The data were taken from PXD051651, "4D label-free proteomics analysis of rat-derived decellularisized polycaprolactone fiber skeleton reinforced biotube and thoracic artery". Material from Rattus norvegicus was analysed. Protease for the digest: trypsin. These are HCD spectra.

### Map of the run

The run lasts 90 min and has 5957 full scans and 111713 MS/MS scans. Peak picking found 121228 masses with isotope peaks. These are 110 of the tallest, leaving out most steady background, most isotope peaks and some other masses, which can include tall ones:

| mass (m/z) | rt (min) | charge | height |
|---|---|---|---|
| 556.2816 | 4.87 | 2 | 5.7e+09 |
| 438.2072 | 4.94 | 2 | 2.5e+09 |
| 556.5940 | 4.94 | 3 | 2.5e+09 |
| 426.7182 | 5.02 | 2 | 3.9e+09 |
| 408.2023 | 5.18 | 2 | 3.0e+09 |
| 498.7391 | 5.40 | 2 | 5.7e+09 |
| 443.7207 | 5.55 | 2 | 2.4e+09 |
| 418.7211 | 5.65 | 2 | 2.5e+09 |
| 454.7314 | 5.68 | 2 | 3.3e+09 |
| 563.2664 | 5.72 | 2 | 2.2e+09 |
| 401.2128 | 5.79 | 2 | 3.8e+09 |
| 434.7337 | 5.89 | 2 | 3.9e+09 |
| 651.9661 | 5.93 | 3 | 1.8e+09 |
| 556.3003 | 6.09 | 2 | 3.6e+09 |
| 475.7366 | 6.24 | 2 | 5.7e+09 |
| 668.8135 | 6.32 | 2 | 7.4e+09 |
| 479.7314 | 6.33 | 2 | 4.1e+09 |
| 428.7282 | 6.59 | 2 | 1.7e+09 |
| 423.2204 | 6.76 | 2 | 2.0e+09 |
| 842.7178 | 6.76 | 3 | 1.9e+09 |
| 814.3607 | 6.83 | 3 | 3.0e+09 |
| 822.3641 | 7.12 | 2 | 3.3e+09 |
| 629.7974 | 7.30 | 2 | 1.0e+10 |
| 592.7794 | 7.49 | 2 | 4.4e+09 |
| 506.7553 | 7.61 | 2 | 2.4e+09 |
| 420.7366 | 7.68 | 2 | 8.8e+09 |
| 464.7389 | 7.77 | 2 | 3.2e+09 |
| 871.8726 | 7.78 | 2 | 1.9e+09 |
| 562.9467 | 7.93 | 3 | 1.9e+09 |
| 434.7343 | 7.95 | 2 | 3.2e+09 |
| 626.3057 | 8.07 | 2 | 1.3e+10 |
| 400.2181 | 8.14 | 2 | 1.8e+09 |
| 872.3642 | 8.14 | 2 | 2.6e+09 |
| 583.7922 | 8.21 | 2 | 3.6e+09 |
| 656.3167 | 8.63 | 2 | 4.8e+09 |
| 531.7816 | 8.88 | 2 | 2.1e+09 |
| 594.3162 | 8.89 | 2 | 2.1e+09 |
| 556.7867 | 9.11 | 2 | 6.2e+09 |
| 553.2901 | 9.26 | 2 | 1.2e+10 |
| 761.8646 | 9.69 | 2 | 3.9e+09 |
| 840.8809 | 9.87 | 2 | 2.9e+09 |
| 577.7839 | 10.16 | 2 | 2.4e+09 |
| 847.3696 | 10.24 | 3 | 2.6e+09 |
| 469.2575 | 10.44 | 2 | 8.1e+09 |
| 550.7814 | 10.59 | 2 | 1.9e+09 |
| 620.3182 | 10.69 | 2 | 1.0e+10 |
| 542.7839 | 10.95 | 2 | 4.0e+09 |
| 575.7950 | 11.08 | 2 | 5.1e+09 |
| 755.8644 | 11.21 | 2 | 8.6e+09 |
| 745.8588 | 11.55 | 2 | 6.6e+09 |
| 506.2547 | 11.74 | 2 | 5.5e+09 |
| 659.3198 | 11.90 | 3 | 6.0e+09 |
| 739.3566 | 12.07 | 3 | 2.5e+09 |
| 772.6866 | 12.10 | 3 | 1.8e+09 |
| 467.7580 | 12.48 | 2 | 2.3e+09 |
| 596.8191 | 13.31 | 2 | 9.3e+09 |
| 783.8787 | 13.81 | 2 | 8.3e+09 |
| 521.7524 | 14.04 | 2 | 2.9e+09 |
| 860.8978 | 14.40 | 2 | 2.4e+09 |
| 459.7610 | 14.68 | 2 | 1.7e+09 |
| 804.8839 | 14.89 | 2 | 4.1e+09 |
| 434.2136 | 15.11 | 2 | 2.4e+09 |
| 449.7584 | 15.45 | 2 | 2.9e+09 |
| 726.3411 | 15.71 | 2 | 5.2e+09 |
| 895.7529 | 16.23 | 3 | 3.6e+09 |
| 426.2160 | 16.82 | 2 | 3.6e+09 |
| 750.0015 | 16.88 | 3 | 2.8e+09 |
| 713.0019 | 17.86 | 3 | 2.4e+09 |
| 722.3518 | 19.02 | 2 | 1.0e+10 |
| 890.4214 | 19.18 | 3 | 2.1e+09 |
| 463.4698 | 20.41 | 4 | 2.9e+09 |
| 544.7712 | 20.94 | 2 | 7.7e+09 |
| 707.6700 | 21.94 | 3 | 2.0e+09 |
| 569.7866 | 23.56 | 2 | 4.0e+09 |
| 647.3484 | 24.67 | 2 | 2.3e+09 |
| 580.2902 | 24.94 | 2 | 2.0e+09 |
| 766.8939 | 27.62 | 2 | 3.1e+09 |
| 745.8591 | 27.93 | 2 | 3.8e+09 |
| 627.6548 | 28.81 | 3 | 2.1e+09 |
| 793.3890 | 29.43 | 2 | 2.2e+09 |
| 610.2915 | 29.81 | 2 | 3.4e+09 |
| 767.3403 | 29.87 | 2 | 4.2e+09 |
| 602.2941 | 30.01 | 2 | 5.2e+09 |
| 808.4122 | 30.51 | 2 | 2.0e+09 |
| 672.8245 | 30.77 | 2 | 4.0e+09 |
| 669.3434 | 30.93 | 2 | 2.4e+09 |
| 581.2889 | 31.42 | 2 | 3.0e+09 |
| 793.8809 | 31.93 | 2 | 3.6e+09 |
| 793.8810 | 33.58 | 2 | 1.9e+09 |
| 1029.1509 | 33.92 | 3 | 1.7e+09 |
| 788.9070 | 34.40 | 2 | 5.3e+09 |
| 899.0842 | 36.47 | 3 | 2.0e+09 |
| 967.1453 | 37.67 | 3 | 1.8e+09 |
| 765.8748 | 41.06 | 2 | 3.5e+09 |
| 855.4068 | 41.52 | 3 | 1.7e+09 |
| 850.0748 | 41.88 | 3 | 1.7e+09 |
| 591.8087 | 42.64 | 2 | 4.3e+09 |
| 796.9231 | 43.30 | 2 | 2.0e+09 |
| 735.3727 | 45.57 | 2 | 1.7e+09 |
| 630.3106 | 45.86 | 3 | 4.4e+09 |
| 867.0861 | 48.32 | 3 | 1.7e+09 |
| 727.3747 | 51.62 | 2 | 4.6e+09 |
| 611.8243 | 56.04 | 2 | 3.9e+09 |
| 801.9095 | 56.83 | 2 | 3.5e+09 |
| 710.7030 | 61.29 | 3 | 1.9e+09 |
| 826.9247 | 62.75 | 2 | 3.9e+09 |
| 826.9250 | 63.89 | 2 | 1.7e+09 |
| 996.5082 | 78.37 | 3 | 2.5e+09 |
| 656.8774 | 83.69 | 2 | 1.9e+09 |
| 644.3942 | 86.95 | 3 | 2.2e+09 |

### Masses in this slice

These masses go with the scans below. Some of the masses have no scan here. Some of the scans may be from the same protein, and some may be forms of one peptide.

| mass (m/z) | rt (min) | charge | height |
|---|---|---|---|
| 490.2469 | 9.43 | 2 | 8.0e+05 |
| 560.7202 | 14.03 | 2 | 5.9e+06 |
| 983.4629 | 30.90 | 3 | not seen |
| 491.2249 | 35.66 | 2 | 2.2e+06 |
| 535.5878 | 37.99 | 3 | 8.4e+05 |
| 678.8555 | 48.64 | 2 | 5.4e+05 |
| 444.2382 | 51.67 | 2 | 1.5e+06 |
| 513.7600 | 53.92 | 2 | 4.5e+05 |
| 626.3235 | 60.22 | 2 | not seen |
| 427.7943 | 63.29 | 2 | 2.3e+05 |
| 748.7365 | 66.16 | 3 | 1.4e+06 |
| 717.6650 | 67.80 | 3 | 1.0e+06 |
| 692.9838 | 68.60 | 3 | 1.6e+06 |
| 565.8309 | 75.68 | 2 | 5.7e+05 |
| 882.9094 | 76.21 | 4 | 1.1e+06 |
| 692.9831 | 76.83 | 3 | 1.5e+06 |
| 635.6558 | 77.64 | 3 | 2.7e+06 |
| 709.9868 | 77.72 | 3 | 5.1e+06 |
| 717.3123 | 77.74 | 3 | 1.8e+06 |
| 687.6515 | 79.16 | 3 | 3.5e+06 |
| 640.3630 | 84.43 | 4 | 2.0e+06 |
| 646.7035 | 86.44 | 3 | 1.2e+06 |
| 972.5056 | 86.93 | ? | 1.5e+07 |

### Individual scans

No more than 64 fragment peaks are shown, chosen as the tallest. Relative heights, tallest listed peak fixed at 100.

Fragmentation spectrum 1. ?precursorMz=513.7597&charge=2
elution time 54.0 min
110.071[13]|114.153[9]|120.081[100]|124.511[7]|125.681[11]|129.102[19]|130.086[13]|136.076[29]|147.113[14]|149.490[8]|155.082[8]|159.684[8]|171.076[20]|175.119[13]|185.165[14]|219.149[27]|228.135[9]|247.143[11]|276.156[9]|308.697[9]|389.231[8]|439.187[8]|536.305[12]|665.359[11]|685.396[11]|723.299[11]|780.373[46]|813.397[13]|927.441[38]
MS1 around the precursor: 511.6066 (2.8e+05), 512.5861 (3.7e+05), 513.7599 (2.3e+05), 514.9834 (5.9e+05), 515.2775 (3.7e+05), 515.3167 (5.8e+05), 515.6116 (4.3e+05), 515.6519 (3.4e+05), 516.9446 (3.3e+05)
Identified fragments:
- imm F, 120.08
- y1-H2O+, 129.10
- y1-NH3+, 130.09
- y1+, 147.11
- a2+, 219.15
- b2+, 247.14
- y2+, 276.16
- y4+, 536.31
- y6+, 780.37
- y7+, 927.44
Best hit: VFDEFLEK (99%)
Protein: Tumor necrosis factor alpha-induced protein 2 (Tnfaip2, D3ZYQ3)

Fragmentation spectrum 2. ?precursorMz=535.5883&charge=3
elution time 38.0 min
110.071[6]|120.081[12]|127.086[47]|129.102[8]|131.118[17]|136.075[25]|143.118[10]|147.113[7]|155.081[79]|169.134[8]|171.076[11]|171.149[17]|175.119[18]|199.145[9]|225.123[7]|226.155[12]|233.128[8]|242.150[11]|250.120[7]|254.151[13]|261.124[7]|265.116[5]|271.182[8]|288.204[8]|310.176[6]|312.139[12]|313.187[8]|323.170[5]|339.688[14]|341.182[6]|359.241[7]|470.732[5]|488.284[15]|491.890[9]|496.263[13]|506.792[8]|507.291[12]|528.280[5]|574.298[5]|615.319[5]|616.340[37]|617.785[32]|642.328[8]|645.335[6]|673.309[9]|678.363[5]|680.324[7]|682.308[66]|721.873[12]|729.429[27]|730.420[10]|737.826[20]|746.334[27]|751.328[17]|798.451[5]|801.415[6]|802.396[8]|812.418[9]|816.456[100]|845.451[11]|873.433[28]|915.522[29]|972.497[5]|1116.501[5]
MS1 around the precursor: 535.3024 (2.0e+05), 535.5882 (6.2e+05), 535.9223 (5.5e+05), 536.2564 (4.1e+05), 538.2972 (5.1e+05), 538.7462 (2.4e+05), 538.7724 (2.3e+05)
Identified fragments:
- imm F, 120.08
- imm Y, 136.08
- y1+, 175.12
- b2-NH3+, 225.12
- b2+, 242.15
- y5++, 339.69
- y7++, 470.73
- y9++, 617.79
- y10-H2O++, 673.31
- y5+, 678.36
- y10++, 682.31
- y11-NH3++, 737.83
- y11++, 746.33
Best hit: LQEYMFDRPYSR (99%)
Protein: Metalloendopeptidase OMA1, mitochondrial (Oma1, D3ZS74)

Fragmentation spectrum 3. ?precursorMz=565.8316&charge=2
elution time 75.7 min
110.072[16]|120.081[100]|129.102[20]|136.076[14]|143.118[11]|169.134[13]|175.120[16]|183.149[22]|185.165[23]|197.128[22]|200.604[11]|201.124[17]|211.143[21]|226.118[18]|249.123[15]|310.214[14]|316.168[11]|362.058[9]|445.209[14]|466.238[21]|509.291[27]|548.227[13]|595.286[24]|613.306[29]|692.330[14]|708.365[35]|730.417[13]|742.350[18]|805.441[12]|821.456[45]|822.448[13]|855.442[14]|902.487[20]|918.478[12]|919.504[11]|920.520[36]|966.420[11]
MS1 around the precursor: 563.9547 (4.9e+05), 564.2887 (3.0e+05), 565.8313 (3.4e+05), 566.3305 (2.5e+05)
Identified fragments:
- imm F, 120.08
- int PV-CO, 169.13
- y1+, 175.12
- a2+, 183.15
- int PV, 197.13
- b2+, 211.14
- b3+, 310.21
- y4+, 466.24
- y9++, 509.29
- y5+, 595.29
- y6+, 708.37
- y7+, 821.46
- y8+, 920.52
Best hit: LPVLLEGSFR (99%)
Protein: Immunoglobulin superfamily containing leucine-rich repeat (Islr, A0ABK0L7S8)

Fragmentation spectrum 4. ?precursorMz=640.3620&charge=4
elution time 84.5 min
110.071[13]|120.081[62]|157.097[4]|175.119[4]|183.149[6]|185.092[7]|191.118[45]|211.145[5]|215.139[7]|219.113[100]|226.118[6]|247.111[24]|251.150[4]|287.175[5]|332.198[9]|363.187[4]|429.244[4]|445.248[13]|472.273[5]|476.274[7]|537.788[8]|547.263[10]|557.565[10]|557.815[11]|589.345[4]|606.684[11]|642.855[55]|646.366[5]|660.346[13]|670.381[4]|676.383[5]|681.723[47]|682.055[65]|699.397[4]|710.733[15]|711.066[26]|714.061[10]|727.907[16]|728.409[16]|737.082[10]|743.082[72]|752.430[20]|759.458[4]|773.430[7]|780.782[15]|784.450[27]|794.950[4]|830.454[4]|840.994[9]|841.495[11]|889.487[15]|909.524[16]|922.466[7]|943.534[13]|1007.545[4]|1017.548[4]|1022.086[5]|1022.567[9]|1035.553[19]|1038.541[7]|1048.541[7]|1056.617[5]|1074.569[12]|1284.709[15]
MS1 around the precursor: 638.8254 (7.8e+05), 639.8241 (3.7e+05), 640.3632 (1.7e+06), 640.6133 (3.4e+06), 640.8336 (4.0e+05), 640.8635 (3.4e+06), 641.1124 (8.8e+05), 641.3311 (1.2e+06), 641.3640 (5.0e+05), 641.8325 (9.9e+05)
Identified fragments:
- imm H, 110.07
- imm F, 120.08
- int PS-CO, 157.10
- y1+, 175.12
- int LP-CO, 183.15
- int PS, 185.09
- a2+, 191.12
- int LP, 211.15
- b2+, 219.11
- int PQ, 226.12
- int HI, 251.15
- b3+, 332.20
- b4+, 429.24
- y7++, 445.25
- y9++, 537.79
- int PSPQH, 547.26
- y20++++, 557.57
- y20++++ isotope, 557.82
- int PQHIL, 589.35
- y16+++, 606.68
- y11++, 642.86
- int PQHILG, 646.37
- int PSPQHI, 660.35
- y18+++, 681.72
- y18+++ isotope, 682.06
- y12++, 699.40
- y19+++, 710.73
- y19+++ isotope, 711.07
- y13++, 727.91
- y13++ isotope, 728.41
- y20+++, 743.08
- y6+, 752.43
- y21+++, 780.78
- y14++, 784.45
- y15++, 840.99
- y15++ isotope, 841.50
- y7+, 889.49
- y16++, 909.52
- y8+, 1017.55
- y18++, 1022.09
- y9+, 1074.57
- y11+, 1284.71
Best hit: FALPSPQHILGLPIGQHIYLSTR (99%)
Protein: NADH-cytochrome b5 reductase 3 (Cyb5r3, P20070)

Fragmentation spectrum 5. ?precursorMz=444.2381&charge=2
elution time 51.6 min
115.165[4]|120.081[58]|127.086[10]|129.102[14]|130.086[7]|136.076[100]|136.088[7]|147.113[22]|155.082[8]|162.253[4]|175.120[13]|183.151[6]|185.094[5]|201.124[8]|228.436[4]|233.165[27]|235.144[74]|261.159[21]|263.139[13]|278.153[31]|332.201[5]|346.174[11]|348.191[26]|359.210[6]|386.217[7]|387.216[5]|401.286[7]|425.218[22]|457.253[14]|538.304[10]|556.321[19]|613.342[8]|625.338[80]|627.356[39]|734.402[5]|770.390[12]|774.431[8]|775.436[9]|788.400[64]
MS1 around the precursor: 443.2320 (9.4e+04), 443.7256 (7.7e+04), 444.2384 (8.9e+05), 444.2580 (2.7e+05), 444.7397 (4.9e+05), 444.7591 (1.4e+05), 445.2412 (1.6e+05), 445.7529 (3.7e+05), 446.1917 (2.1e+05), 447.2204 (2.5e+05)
Identified fragments:
- imm F, 120.08
- y1-H2O+, 129.10
- y1-NH3+, 130.09
- imm Y, 136.08
- y1+, 147.11
- int SL, 201.12
- int LF-CO, 233.17
- a2+, 235.14
- int LF, 261.16
- b2+, 263.14
- y2+, 278.15
- int SLF, 348.19
- y3+, 425.22
- y4+, 538.30
- y5+, 625.34
- y6-H2O+, 770.39
- y6+, 788.40
Best hit: VYSLFMK (99%)
Protein: NADH-cytochrome b5 reductase 3 (Cyb5r3, P20070)

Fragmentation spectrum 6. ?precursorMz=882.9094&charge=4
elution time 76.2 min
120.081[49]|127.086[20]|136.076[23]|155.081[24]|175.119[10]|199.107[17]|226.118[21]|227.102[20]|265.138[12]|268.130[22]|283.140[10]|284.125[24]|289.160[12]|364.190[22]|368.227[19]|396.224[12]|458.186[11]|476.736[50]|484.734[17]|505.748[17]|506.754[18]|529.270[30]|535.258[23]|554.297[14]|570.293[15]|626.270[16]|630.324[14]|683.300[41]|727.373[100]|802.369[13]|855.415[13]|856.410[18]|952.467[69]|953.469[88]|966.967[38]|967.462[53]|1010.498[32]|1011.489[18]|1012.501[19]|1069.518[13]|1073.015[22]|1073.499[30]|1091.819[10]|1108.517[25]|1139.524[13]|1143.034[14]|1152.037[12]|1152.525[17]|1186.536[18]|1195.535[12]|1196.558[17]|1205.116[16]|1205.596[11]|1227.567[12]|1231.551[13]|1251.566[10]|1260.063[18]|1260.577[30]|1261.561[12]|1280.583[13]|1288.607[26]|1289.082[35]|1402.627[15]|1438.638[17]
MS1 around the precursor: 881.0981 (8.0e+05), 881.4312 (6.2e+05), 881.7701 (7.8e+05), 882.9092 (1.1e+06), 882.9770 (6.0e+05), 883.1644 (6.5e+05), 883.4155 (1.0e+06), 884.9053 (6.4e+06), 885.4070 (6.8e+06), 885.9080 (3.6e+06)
Identified fragments:
- imm Y, 136.08
- y1+, 175.12
- y5++, 265.14
- int PDA, 284.13
- y7++, 364.19
- int PDASS, 458.19
- y10++, 505.75
- y5+, 529.27
- y6+, 630.32
- y7+, 727.37
- y8+, 856.41
- y9+, 953.47
- b16++, 966.97
- b16++ isotope, 967.46
- y10+, 1010.50
- b18++, 1073.02
- b19++, 1108.52
- y11+, 1139.52
- b20-H2O++, 1143.03
- b20++, 1152.04
- b21-H2O++, 1186.54
- b21++, 1195.54
- b22-NH3++, 1251.57
- b22++, 1260.06
- b23++, 1288.61
Best hit: [Acetyl]-MEDVTLHIVERPYSGYPDASSEGPEPTPGEAR (90%)
Protein: Caveolae-associated protein 1 (Cavin1, P85125)

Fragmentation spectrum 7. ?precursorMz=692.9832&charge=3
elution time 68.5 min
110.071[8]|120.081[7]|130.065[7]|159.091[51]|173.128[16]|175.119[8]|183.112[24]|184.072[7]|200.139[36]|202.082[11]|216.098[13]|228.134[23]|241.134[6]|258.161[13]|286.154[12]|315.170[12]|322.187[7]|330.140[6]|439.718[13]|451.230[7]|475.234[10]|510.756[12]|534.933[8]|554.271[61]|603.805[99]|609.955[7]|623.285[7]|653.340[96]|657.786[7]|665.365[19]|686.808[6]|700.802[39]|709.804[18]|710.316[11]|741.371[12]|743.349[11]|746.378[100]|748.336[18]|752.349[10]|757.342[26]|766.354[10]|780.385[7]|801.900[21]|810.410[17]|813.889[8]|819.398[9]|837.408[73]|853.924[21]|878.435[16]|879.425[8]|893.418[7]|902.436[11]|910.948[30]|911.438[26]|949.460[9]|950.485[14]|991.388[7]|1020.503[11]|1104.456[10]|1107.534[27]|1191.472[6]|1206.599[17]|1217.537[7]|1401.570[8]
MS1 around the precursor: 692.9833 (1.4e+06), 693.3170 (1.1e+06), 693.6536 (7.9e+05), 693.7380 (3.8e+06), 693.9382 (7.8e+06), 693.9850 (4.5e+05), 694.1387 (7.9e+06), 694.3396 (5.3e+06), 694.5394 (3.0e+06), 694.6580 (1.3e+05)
Identified fragments:
- imm F, 120.08
- y1+, 175.12
- y2+, 322.19
- y3+, 451.23
- b5+, 623.29
- y5+, 665.37
- y6+, 780.39
- y7-H2O+, 819.40
- y7+, 837.41
- y8+, 950.49
Best hit: MSQYLENM[Oxidation]NIGDTIEFR (90%)
Protein: NADH-cytochrome b5 reductase 3 (Cyb5r3, P20070)

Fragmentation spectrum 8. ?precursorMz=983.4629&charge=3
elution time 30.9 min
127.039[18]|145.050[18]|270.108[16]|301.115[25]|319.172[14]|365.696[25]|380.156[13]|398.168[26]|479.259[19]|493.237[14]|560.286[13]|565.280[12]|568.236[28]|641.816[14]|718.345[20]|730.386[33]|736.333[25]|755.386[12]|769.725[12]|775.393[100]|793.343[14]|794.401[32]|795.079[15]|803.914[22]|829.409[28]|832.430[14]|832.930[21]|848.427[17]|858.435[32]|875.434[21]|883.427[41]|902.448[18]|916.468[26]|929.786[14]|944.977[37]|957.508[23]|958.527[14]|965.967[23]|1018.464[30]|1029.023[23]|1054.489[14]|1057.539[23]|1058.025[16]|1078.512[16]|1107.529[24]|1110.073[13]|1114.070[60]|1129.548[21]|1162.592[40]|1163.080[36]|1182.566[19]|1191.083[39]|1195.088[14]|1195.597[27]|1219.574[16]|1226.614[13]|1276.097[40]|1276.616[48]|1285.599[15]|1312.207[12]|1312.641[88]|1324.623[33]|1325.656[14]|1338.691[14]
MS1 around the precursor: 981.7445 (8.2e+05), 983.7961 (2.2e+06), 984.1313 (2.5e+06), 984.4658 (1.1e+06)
Identified fragments: -
Best hit: no confident match

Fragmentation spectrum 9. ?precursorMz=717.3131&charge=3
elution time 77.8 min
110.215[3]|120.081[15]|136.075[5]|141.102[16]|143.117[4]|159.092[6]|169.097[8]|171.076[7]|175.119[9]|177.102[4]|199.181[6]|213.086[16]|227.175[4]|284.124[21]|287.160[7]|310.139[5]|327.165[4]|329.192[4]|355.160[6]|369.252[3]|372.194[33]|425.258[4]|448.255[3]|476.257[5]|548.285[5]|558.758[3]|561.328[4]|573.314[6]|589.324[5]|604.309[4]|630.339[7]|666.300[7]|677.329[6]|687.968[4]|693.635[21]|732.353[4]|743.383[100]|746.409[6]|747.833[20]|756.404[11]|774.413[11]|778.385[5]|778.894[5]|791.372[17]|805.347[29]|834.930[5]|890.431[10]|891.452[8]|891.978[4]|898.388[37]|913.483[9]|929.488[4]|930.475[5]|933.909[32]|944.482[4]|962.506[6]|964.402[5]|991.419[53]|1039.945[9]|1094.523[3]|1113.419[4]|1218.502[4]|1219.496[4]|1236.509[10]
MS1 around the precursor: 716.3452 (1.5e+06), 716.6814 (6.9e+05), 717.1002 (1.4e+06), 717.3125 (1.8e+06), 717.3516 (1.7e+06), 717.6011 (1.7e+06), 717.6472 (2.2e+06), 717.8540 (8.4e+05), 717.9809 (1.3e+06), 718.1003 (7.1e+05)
Identified fragments: -
Best hit: no confident match

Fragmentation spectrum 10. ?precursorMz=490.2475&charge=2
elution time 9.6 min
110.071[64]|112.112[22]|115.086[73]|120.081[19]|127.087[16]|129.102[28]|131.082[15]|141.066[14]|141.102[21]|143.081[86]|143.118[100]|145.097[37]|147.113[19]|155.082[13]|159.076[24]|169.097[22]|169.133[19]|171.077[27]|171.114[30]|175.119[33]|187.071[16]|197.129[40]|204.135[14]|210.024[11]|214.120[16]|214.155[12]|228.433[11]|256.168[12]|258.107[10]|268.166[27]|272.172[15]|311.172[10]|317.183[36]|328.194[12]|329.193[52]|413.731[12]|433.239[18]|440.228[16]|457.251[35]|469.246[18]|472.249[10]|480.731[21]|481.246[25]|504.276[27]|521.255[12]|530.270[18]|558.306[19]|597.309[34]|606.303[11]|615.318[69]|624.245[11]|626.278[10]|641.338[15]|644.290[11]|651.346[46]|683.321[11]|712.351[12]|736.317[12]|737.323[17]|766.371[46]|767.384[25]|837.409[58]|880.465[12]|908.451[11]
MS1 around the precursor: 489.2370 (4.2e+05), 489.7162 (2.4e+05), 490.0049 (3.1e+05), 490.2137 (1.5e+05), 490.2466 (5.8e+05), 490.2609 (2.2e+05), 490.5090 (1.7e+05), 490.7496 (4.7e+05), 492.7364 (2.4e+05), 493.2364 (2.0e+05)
Identified fragments:
- a2+, 115.09
- imm F, 120.08
- y1-H2O+, 129.10
- b2+, 143.08
- y1+, 147.11
- y2+, 204.14
- b3+, 214.12
- int AAD, 258.11
- y4+, 433.24
- precursor-H2O++, 481.25
- y5+, 504.28
- y6+, 651.35
- y7+, 766.37
- y8+, 837.41
- y9+, 908.45
Best hit: AAADFATQGK (99%)
Protein: [F-actin]-monooxygenase MICAL1 (Mical1, D3ZBP4)

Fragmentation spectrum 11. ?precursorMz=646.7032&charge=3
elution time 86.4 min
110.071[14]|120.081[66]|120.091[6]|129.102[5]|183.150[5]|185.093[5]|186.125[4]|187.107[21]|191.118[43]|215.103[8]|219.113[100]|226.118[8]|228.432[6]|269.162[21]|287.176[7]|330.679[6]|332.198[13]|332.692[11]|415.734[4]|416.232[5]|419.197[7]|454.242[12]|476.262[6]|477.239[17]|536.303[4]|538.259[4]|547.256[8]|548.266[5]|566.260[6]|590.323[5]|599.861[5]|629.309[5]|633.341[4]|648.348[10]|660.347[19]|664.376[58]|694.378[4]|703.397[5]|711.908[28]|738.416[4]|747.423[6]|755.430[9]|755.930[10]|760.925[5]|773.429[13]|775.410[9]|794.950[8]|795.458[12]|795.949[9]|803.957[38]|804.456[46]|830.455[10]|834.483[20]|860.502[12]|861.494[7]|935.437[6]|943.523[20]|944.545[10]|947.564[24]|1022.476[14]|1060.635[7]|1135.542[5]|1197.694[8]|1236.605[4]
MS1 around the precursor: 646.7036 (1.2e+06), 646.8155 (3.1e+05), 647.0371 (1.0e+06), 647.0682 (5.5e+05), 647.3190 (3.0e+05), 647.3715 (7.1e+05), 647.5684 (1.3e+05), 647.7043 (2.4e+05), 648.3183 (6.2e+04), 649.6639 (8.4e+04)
Relative to scan 4, the neutral mass is about 620.33 Da lighter. Shared peaks include that scan's b2+ and b3+. Shifted by that mass, divided by the ion's charge: that scan's y7+ to 269.16 (y2+ here), y9+ to 454.24 (y4+ here), y11+ to 664.38 (y6+ here), y11++ to 332.69 (y6++ here), y18++ to 711.91 (y13++ here).
Identified fragments:
- imm H, 110.07
- imm F, 120.08
- int PS, 185.09
- a2+, 191.12
- b2+, 219.11
- int PQ, 226.12
- y2+, 269.16
- b3+, 332.20
- y6++, 332.69
- y4+, 454.24
- int PQHI, 476.26
- y15+++, 536.30
- int PSPQHI, 660.35
- y6+, 664.38
- y13-NH3++, 703.40
- y13++, 711.91
- y14++, 755.43
- y14++ isotope, 755.93
- y15-H2O++, 794.95
- y15-H2O++ isotope, 795.46
- y15++, 803.96
- y15++ isotope, 804.46
- y8+, 834.48
- y16++, 860.50
- y9+, 947.56
- y10+, 1060.64
- y11+, 1197.69
Best hit: FALPSPQHILGLPIGQHI (99%)
Protein: NADH-cytochrome b5 reductase 3 (Cyb5r3, P20070)

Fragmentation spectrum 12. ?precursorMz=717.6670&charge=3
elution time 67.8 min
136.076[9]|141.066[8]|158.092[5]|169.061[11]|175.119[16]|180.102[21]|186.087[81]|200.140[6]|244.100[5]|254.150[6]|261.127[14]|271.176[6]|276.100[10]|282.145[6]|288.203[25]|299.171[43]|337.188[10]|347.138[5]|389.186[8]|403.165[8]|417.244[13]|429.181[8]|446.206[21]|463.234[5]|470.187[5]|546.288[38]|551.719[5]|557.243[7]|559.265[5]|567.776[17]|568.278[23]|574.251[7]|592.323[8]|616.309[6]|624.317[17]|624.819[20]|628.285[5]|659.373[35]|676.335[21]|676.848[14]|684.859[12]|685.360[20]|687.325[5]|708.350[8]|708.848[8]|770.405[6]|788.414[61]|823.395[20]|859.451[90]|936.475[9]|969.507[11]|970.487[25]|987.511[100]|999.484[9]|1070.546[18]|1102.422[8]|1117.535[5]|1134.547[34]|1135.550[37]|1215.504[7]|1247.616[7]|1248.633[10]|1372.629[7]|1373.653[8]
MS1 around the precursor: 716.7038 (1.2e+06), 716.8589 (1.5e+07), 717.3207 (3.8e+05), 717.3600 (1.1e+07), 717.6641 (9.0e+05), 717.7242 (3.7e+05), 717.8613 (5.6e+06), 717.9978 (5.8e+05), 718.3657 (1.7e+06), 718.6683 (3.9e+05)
Identified fragments:
- imm Y, 136.08
- b8++, 470.19
- b9++, 551.72
- y6+, 676.34
- y7+, 823.40
- y8+, 936.48
- b9+, 1102.42
- b10+, 1215.50
Best hit: DPNDHTVC[Carbamidomethyl]YLLFANQSEK (90%)
Protein: NADH-cytochrome b5 reductase 3 (Cyb5r3, P20070)
Another precursor seems to contribute: ANLM[Oxidation]QAEIEELR (2+), giving y1+ 175.12, b2+ 186.09, y2+ 288.20, b3+ 299.17, y3+ 417.24, b4+ 446.21, y4+ 546.29, y5+ 659.37, y6+ 788.41, y7+ 859.45, y8+ 987.51, y9+ 1134.55

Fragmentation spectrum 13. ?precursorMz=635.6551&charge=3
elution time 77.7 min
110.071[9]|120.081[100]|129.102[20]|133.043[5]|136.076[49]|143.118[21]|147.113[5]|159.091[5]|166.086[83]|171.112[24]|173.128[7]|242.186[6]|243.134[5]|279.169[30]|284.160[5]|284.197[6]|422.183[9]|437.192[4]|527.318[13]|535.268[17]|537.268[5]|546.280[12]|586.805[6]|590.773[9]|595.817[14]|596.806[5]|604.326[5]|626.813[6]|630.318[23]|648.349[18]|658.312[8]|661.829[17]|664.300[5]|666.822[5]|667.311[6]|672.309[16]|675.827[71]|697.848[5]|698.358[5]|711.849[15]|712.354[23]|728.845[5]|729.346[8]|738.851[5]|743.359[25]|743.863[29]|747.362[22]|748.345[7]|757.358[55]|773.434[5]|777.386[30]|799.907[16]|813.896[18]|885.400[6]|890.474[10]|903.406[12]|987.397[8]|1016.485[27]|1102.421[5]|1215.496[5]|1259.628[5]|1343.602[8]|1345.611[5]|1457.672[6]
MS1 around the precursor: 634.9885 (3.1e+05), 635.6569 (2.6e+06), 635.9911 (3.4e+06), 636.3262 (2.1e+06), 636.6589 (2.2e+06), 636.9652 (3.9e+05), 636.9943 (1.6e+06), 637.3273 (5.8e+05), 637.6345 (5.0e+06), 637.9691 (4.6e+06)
Identified fragments:
- imm H, 110.07
- imm F, 120.08
- imm C(cam), 133.04
- imm Y, 136.08
- a2+, 143.12
- y1+, 166.09
- b2+, 171.11
- int LK, 242.19
- y2+, 279.17
- b3+, 284.20
- b5+, 527.32
- b10-H2O++, 537.27
- b10++, 546.28
- b11-H2O++, 586.81
- b11++, 595.82
- int PNDHTV, 664.30
- b12-H2O++, 666.82
- b12-NH3++, 667.31
- b12++, 675.83
- b13-H2O++, 748.35
- b13++, 757.36
- b14++, 813.90
Best hit: AVLKDPNDHTVC[Carbamidomethyl]YLLF (99%)
Protein: NADH-cytochrome b5 reductase 3 (Cyb5r3, P20070)

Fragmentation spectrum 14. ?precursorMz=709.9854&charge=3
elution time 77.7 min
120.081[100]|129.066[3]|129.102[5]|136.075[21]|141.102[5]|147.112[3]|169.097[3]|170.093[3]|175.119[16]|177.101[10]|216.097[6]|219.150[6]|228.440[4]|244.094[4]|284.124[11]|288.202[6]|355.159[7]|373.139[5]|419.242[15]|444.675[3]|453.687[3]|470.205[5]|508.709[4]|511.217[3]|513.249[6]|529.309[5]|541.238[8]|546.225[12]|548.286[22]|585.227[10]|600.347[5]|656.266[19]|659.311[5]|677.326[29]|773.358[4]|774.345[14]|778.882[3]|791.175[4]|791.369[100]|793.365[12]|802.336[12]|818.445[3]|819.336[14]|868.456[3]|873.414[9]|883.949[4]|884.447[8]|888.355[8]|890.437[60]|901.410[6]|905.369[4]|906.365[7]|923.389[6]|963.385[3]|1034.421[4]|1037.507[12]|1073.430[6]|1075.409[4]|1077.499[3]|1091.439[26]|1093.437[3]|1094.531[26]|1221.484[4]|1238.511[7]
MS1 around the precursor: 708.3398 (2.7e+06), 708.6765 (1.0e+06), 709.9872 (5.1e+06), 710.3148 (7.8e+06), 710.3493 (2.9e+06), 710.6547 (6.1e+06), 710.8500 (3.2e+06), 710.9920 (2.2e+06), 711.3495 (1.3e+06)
Identified fragments:
- imm F, 120.08
- imm Y, 136.08
- a2+, 141.10
- b2+, 169.10
- y1+, 175.12
- int SQ, 216.10
- int NE, 244.09
- b3+, 284.12
- y2+, 288.20
- b4+, 355.16
- y3+, 419.24
- int PDAW, 470.21
- b5+, 541.24
- y4+, 548.29
- int PDAWD, 585.23
- b6+, 656.27
- y5-H2O+, 659.31
- y5+, 677.33
- y6-H2O+, 773.36
- y6-NH3+, 774.35
- y6+, 791.37
- b7+, 819.34
- y7-NH3+, 873.41
- b8-H2O+, 888.36
- y7+, 890.44
- b8+, 906.37
- b9+, 1034.42
- y8+, 1037.51
- b10-H2O+, 1073.43
- y9-NH3+, 1077.50
- b10+, 1091.44
- y9+, 1094.53
- b11-NH3+, 1221.48
- b11+, 1238.51
Best hit: APDAWDYSQGFVNEEMIR (99%)
Protein: NADH-cytochrome b5 reductase 3 (Cyb5r3, P20070)

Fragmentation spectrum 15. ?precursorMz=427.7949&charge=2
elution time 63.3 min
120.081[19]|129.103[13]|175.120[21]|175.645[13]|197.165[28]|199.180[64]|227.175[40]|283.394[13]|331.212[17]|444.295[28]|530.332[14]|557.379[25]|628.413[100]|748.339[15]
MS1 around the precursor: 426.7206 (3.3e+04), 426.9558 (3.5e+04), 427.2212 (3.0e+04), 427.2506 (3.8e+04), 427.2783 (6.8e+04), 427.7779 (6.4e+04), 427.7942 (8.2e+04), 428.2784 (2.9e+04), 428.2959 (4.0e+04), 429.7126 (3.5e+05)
Identified fragments:
- y1+, 175.12
- a2+, 199.18
- b2+, 227.18
- y3+, 331.21
- y4+, 444.30
- y5+, 557.38
- y6+, 628.41
Best hit: LLAIIVGR (99%)
Protein: Metalloendopeptidase OMA1, mitochondrial (Oma1, D3ZS74)

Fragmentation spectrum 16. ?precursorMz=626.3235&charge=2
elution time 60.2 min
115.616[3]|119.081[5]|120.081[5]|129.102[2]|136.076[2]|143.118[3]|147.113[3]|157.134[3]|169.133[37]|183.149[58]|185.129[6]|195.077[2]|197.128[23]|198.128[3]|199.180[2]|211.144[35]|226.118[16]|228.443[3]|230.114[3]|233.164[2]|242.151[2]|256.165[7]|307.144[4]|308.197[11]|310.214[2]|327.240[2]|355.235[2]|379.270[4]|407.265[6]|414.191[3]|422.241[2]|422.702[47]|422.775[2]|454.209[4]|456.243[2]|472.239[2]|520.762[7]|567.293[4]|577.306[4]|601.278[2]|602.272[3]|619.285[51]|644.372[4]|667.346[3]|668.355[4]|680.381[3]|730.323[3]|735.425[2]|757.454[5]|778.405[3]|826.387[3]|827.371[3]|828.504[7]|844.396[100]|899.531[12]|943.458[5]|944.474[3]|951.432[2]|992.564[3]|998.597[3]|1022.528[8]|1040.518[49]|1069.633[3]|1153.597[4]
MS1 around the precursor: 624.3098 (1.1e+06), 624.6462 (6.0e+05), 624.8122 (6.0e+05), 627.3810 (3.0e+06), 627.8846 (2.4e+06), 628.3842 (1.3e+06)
Identified fragments:
- imm F, 120.08
- y1-H2O+, 129.10
- y1+, 147.11
- b2+, 230.11
- y2+, 307.14
- y3+, 454.21
- y4+, 567.29
- b7-H2O+, 667.35
- y5+, 680.38
- y9+, 1022.53
Best hit: TQGGDILLFC[Carbamidomethyl]K (90%)
Protein: Phospholipid-transporting ATPase (Atp11c, D3ZFC5)

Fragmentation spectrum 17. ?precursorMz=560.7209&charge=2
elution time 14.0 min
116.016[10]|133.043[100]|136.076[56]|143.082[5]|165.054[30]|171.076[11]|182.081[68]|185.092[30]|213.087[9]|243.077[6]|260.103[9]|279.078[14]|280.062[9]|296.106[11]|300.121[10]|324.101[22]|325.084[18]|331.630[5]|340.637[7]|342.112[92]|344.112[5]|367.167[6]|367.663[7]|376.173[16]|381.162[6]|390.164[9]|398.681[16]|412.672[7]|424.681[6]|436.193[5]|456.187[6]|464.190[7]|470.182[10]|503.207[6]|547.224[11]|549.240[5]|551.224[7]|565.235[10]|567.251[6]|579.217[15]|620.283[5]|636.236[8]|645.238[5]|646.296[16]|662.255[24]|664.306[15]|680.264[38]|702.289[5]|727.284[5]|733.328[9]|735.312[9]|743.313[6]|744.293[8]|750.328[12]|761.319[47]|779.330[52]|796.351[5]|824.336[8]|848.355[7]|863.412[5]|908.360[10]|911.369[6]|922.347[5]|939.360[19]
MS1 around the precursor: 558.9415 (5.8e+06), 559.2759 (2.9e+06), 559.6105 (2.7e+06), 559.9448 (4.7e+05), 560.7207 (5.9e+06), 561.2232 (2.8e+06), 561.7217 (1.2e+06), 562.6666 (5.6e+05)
Identified fragments:
- imm C(cam), 133.04
- imm Y, 136.08
- y1+, 182.08
- a2+, 185.09
- b2+, 213.09
- y2-H2O+, 324.10
- b6-H2O++, 331.63
- b6++, 340.64
- y2+, 342.11
- b7-H2O++, 381.16
- b7++, 390.16
- int PNDH, 464.19
- b8++, 470.18
- y8++, 503.21
- a5+, 551.22
- int PNDHT, 565.24
- b5+, 579.22
- b6-H2O+, 662.26
- int PNDHTV, 664.31
- b6+, 680.26
- b7-H2O+, 761.32
- b7+, 779.33
- y7+, 908.36
- a8+, 911.37
- b8-NH3+, 922.35
- b8+, 939.36
Best hit: DPNDHTVC[Carbamidomethyl]Y (98%)
Protein: NADH-cytochrome b5 reductase 3 (Cyb5r3, P20070)

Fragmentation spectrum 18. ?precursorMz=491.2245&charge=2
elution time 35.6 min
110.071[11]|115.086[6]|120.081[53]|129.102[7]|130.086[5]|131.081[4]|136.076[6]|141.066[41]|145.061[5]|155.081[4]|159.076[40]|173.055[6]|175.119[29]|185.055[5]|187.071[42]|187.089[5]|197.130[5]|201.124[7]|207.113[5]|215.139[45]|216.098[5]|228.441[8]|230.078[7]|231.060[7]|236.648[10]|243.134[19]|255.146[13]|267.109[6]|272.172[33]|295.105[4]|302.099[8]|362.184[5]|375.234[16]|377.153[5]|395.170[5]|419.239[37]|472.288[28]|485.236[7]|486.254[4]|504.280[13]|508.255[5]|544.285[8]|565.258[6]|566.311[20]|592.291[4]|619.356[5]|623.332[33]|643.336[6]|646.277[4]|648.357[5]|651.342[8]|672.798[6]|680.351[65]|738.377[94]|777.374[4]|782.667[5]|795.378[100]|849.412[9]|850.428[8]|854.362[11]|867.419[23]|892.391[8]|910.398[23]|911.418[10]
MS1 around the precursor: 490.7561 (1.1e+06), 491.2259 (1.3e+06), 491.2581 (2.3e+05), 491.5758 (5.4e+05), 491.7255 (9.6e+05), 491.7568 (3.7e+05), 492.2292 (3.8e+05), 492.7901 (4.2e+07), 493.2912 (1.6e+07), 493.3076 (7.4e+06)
Identified fragments:
- imm F, 120.08
- int DG-CO, 145.06
- a2+, 159.08
- int DG, 173.06
- y1+, 175.12
- b2+, 187.07
- int DGG, 230.08
- int DD, 231.06
- y2-NH3+, 255.15
- y2+, 272.17
- b3+, 302.10
- y3+, 419.24
- y4+, 566.31
- y5+, 623.33
- y6+, 680.35
- y7-H2O+, 777.37
- y7+, 795.38
- y8-H2O+, 892.39
- y8+, 910.40
Best hit: ADDGGFFPR (99%)
Protein: Transmembrane 9 superfamily member 1 (Tm9sf1, Q66HF2)
Another precursor seems to contribute: EHQISSGDFPSLR (3+), giving b2+ 267.11, y3+ 375.23, b3+ 395.17, y4+ 472.29, b4+ 508.26, y5+ 619.36, b8+ 854.36

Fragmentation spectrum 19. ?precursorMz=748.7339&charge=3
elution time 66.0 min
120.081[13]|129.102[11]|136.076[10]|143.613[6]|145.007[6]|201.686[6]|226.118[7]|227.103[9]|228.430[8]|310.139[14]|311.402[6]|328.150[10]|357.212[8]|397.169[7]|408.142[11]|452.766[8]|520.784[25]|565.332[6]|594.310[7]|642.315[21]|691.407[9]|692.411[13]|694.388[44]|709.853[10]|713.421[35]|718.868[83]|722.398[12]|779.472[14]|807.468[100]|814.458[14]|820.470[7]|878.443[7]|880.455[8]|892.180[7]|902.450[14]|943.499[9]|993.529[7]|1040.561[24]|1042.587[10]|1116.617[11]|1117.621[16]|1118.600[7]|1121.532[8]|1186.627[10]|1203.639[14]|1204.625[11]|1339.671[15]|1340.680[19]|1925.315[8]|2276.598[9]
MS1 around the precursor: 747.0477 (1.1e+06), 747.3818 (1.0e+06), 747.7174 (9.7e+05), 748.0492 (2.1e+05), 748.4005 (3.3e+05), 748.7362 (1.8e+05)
Identified fragments:
- y1-H2O+, 129.10
- int PE, 227.10
- int PPD, 310.14
- int PET, 328.15
- y7++, 357.21
- int PPDS, 397.17
- b8++, 452.77
- y10++, 520.78
- b6+, 694.39
- y14-H2O++, 709.85
- y7+, 713.42
- y14++, 718.87
- a7+, 779.47
- b7+, 807.47
- y8+, 814.46
- y9+, 943.50
- y10+, 1040.56
- b10+, 1116.62
- b10+ isotope, 1117.62
- b11+, 1203.64
- y13+, 1339.67
- y13+ isotope, 1340.68
Best hit: RPPLTELPPDSPETPGLEGLK isolated at M+1 (90%)
Protein: Receptor-interacting serine/threonine-protein kinase 3 (Ripk3, Q9Z2P5)

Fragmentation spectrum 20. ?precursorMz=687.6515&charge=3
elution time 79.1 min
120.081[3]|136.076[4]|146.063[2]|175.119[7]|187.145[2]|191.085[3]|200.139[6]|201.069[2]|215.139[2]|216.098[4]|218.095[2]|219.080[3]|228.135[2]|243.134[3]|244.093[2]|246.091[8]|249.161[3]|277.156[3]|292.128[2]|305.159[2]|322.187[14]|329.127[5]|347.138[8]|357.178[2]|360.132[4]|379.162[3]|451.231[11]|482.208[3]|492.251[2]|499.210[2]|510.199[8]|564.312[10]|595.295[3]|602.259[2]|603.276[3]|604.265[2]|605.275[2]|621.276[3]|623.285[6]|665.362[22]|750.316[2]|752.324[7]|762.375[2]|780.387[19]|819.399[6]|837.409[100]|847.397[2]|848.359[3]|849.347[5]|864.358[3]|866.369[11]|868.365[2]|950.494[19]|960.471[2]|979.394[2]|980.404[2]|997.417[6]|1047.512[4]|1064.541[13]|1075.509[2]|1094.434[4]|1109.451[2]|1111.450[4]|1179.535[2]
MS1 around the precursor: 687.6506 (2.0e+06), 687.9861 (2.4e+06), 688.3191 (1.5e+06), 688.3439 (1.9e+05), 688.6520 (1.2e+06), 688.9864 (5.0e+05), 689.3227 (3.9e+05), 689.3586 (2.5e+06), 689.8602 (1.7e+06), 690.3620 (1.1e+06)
Relative to scan 7, the neutral mass is about 16.00 Da lighter. Recurring here: scan 7's b5+, y1+, y2+, y3+, y5+, y6+, y7+ and y8+.
Identified fragments:
- imm F, 120.08
- imm Y, 136.08
- y1+, 175.12
- int TI-CO, 187.15
- a2+, 191.09
- int NI-CO, 200.14
- b2-H2O+, 201.07
- int TI, 215.14
- int SQ, 216.10
- int NM-CO, 218.10
- b2+, 219.08
- int NI, 228.14
- int LE, 243.13
- int EN, 244.09
- int NM, 246.09
- int YL-CO, 249.16
- int YL, 277.16
- int QY, 292.13
- y2-NH3+, 305.16
- y2+, 322.19
- b3-H2O+, 329.13
- b3+, 347.14
- int LEN, 357.18
- int NMN, 360.13
- int SQY, 379.16
- y3+, 451.23
- a4+, 482.21
- b4+, 510.20
- y4+, 564.31
- a5+, 595.30
- b5-H2O+, 605.28
- b5+, 623.29
- y5+, 665.36
- b6+, 752.32
- y6-H2O+, 762.38
- y6+, 780.39
- y7-H2O+, 819.40
- y7+, 837.41
- b7-H2O+, 848.36
- b7-NH3+, 849.35
- b7+, 866.37
- y8+, 950.49
- b8-H2O+, 979.39
- b8+, 997.42
- y9-NH3+, 1047.51
- y9+, 1064.54
- b9-NH3+, 1094.43
- b9+, 1111.45
Best hit: MSQYLENMNIGDTIEFR (99%)
Protein: NADH-cytochrome b5 reductase 3 (Cyb5r3, P20070)

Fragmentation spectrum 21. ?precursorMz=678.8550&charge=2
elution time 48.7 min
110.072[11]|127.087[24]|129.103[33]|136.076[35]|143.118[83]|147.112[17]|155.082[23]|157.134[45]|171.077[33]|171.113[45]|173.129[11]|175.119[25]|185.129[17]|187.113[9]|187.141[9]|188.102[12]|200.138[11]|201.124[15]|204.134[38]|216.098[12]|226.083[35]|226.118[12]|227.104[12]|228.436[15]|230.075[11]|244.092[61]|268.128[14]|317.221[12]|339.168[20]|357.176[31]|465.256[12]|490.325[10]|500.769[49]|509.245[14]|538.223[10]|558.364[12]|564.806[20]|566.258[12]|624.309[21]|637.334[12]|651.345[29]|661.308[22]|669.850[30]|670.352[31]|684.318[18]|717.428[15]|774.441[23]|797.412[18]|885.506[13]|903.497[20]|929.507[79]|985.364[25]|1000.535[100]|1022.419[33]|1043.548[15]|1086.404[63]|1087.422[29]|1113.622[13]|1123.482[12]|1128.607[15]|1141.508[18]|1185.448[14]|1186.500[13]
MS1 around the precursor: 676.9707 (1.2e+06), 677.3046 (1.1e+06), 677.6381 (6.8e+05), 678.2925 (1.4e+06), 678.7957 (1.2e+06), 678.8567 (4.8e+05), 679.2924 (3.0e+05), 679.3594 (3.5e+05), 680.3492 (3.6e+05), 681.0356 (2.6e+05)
Identified fragments:
- y1-H2O+, 129.10
- y1+, 147.11
- y2+, 204.13
- a2+, 216.10
- b2-H2O+, 226.08
- b2+, 244.09
- y3+, 317.22
- b3-H2O+, 339.17
- b3+, 357.18
- y9++, 500.77
- y5+, 558.36
- precursor-H2O++, 669.85
- precursor-NH3++, 670.35
- b6+, 684.32
- y7+, 774.44
- y9+, 1000.54
- y10+, 1113.62
Best hit: QDLPETDQLLGK (99%)
Protein: [F-actin]-monooxygenase MICAL1 (Mical1, D3ZBP4)

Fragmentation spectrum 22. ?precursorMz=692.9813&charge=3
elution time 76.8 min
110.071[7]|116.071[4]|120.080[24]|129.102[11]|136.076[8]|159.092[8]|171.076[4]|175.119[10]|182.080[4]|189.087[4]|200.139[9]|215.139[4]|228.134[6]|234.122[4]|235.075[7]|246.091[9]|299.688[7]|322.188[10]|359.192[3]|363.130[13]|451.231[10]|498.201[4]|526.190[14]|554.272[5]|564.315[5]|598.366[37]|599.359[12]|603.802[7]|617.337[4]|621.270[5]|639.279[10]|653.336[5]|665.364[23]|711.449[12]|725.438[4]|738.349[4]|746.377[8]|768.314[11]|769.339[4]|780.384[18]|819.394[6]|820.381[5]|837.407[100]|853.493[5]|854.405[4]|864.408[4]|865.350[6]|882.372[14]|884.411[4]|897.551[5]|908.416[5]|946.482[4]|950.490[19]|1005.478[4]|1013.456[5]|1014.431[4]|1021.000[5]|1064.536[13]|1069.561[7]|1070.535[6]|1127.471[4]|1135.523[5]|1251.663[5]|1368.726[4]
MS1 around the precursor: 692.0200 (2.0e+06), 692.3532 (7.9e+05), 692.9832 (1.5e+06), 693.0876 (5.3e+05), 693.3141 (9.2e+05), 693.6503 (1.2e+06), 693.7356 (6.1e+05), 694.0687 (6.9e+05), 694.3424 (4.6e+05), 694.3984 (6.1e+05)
Same precursor as scan 7, but 8 min later. A modification may sit on another residue here, which would move the fragments between the two sites. Recurring here: scan 7's y1+, y2+, y3+, y5+, y6+, y7+ and y8+.
Identified fragments:
- imm F, 120.08
- imm Y, 136.08
- b2-CH4SO+, 171.08
- y1+, 175.12
- int NI-CO, 200.14
- int TI, 215.14
- int NI, 228.13
- b2+, 235.08
- int NM, 246.09
- y2+, 322.19
- b3+, 363.13
- y3+, 451.23
- a4+, 498.20
- b4+, 526.19
- y4+, 564.32
- b5-H2O+, 621.27
- b5+, 639.28
- y5+, 665.36
- b6+, 768.31
- y6+, 780.38
- y7-H2O+, 819.39
- y7-NH3+, 820.38
- y7+, 837.41
- b7-NH3+, 865.35
- b7+, 882.37
- y8+, 950.49
- y9+, 1064.54
- b9+, 1127.47
Best hit: M[Oxidation]SQYLENMNIGDTIEFR (99%)
Protein: NADH-cytochrome b5 reductase 3 (Cyb5r3, P20070)
Another precursor seems to contribute: KIQNQLQTDLSVIPVINR (3+), giving y5+ 598.37, y6+ 711.45, b7+ 853.49, y8+ 897.55, b9+ 1069.56

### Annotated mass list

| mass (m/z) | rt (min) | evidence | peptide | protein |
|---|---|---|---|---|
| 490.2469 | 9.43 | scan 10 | AAADFATQGK | Mical1 |
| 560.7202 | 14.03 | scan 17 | DPNDHTVC[Carbamidomethyl]Y | Cyb5r3 |
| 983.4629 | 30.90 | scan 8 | unlabelled | - |
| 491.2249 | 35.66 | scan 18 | ADDGGFFPR | Tm9sf1 |
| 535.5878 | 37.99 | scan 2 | LQEYMFDRPYSR | Oma1 |
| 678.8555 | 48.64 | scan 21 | QDLPETDQLLGK | Mical1 |
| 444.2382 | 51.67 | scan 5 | VYSLFMK | Cyb5r3 |
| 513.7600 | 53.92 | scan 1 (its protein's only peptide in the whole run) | VFDEFLEK | Tnfaip2 (rests on one peptide) |
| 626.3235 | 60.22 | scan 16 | TQGGDILLFC[Carbamidomethyl]K | Atp11c |
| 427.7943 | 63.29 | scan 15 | LLAIIVGR | Oma1 |
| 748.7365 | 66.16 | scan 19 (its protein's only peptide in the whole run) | RPPLTELPPDSPETPGLEGLK isolated at M+1 | Ripk3 (rests on one peptide) |
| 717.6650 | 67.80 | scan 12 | DPNDHTVC[Carbamidomethyl]YLLFANQSEK | Cyb5r3 |
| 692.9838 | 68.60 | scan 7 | MSQYLENM[Oxidation]NIGDTIEFR | Cyb5r3 |
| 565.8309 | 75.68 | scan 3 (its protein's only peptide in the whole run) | LPVLLEGSFR | Islr (rests on one peptide) |
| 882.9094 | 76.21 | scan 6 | [Acetyl]-MEDVTLHIVERPYSGYPDASSEGPEPTPGEAR | Cavin1 |
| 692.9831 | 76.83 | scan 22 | M[Oxidation]SQYLENMNIGDTIEFR | Cyb5r3 |
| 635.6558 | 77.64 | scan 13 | AVLKDPNDHTVC[Carbamidomethyl]YLLF | Cyb5r3 |
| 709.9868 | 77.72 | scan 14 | APDAWDYSQGFVNEEMIR | Cyb5r3 |
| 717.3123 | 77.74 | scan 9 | unlabelled | - |
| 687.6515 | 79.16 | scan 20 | MSQYLENMNIGDTIEFR | Cyb5r3 |
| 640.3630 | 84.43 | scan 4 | FALPSPQHILGLPIGQHIYLSTR | Cyb5r3 |
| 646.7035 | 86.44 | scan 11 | FALPSPQHILGLPIGQHI | Cyb5r3 |
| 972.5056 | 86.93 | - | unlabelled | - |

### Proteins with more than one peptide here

- Scans 2 and 15: 2 peptides of Metalloendopeptidase OMA1, mitochondrial (Oma1, D3ZS74). These scans cover residues 139-146 and 357-368 of its 504 residues.
- Scans 4, 5, 7, 11, 12, 13, 14, 17, 20 and 22: 8 peptides of NADH-cytochrome b5 reductase 3 (Cyb5r3, P20070). These scans cover residues 19-25, 62-84, 127-143, 193-214 and 242-259 of its 301 residues.
- Scans 10 and 21: 2 peptides of [F-actin]-monooxygenase MICAL1 (Mical1, D3ZBP4). These scans cover residues 311-322 and 336-345 of its 1047 residues.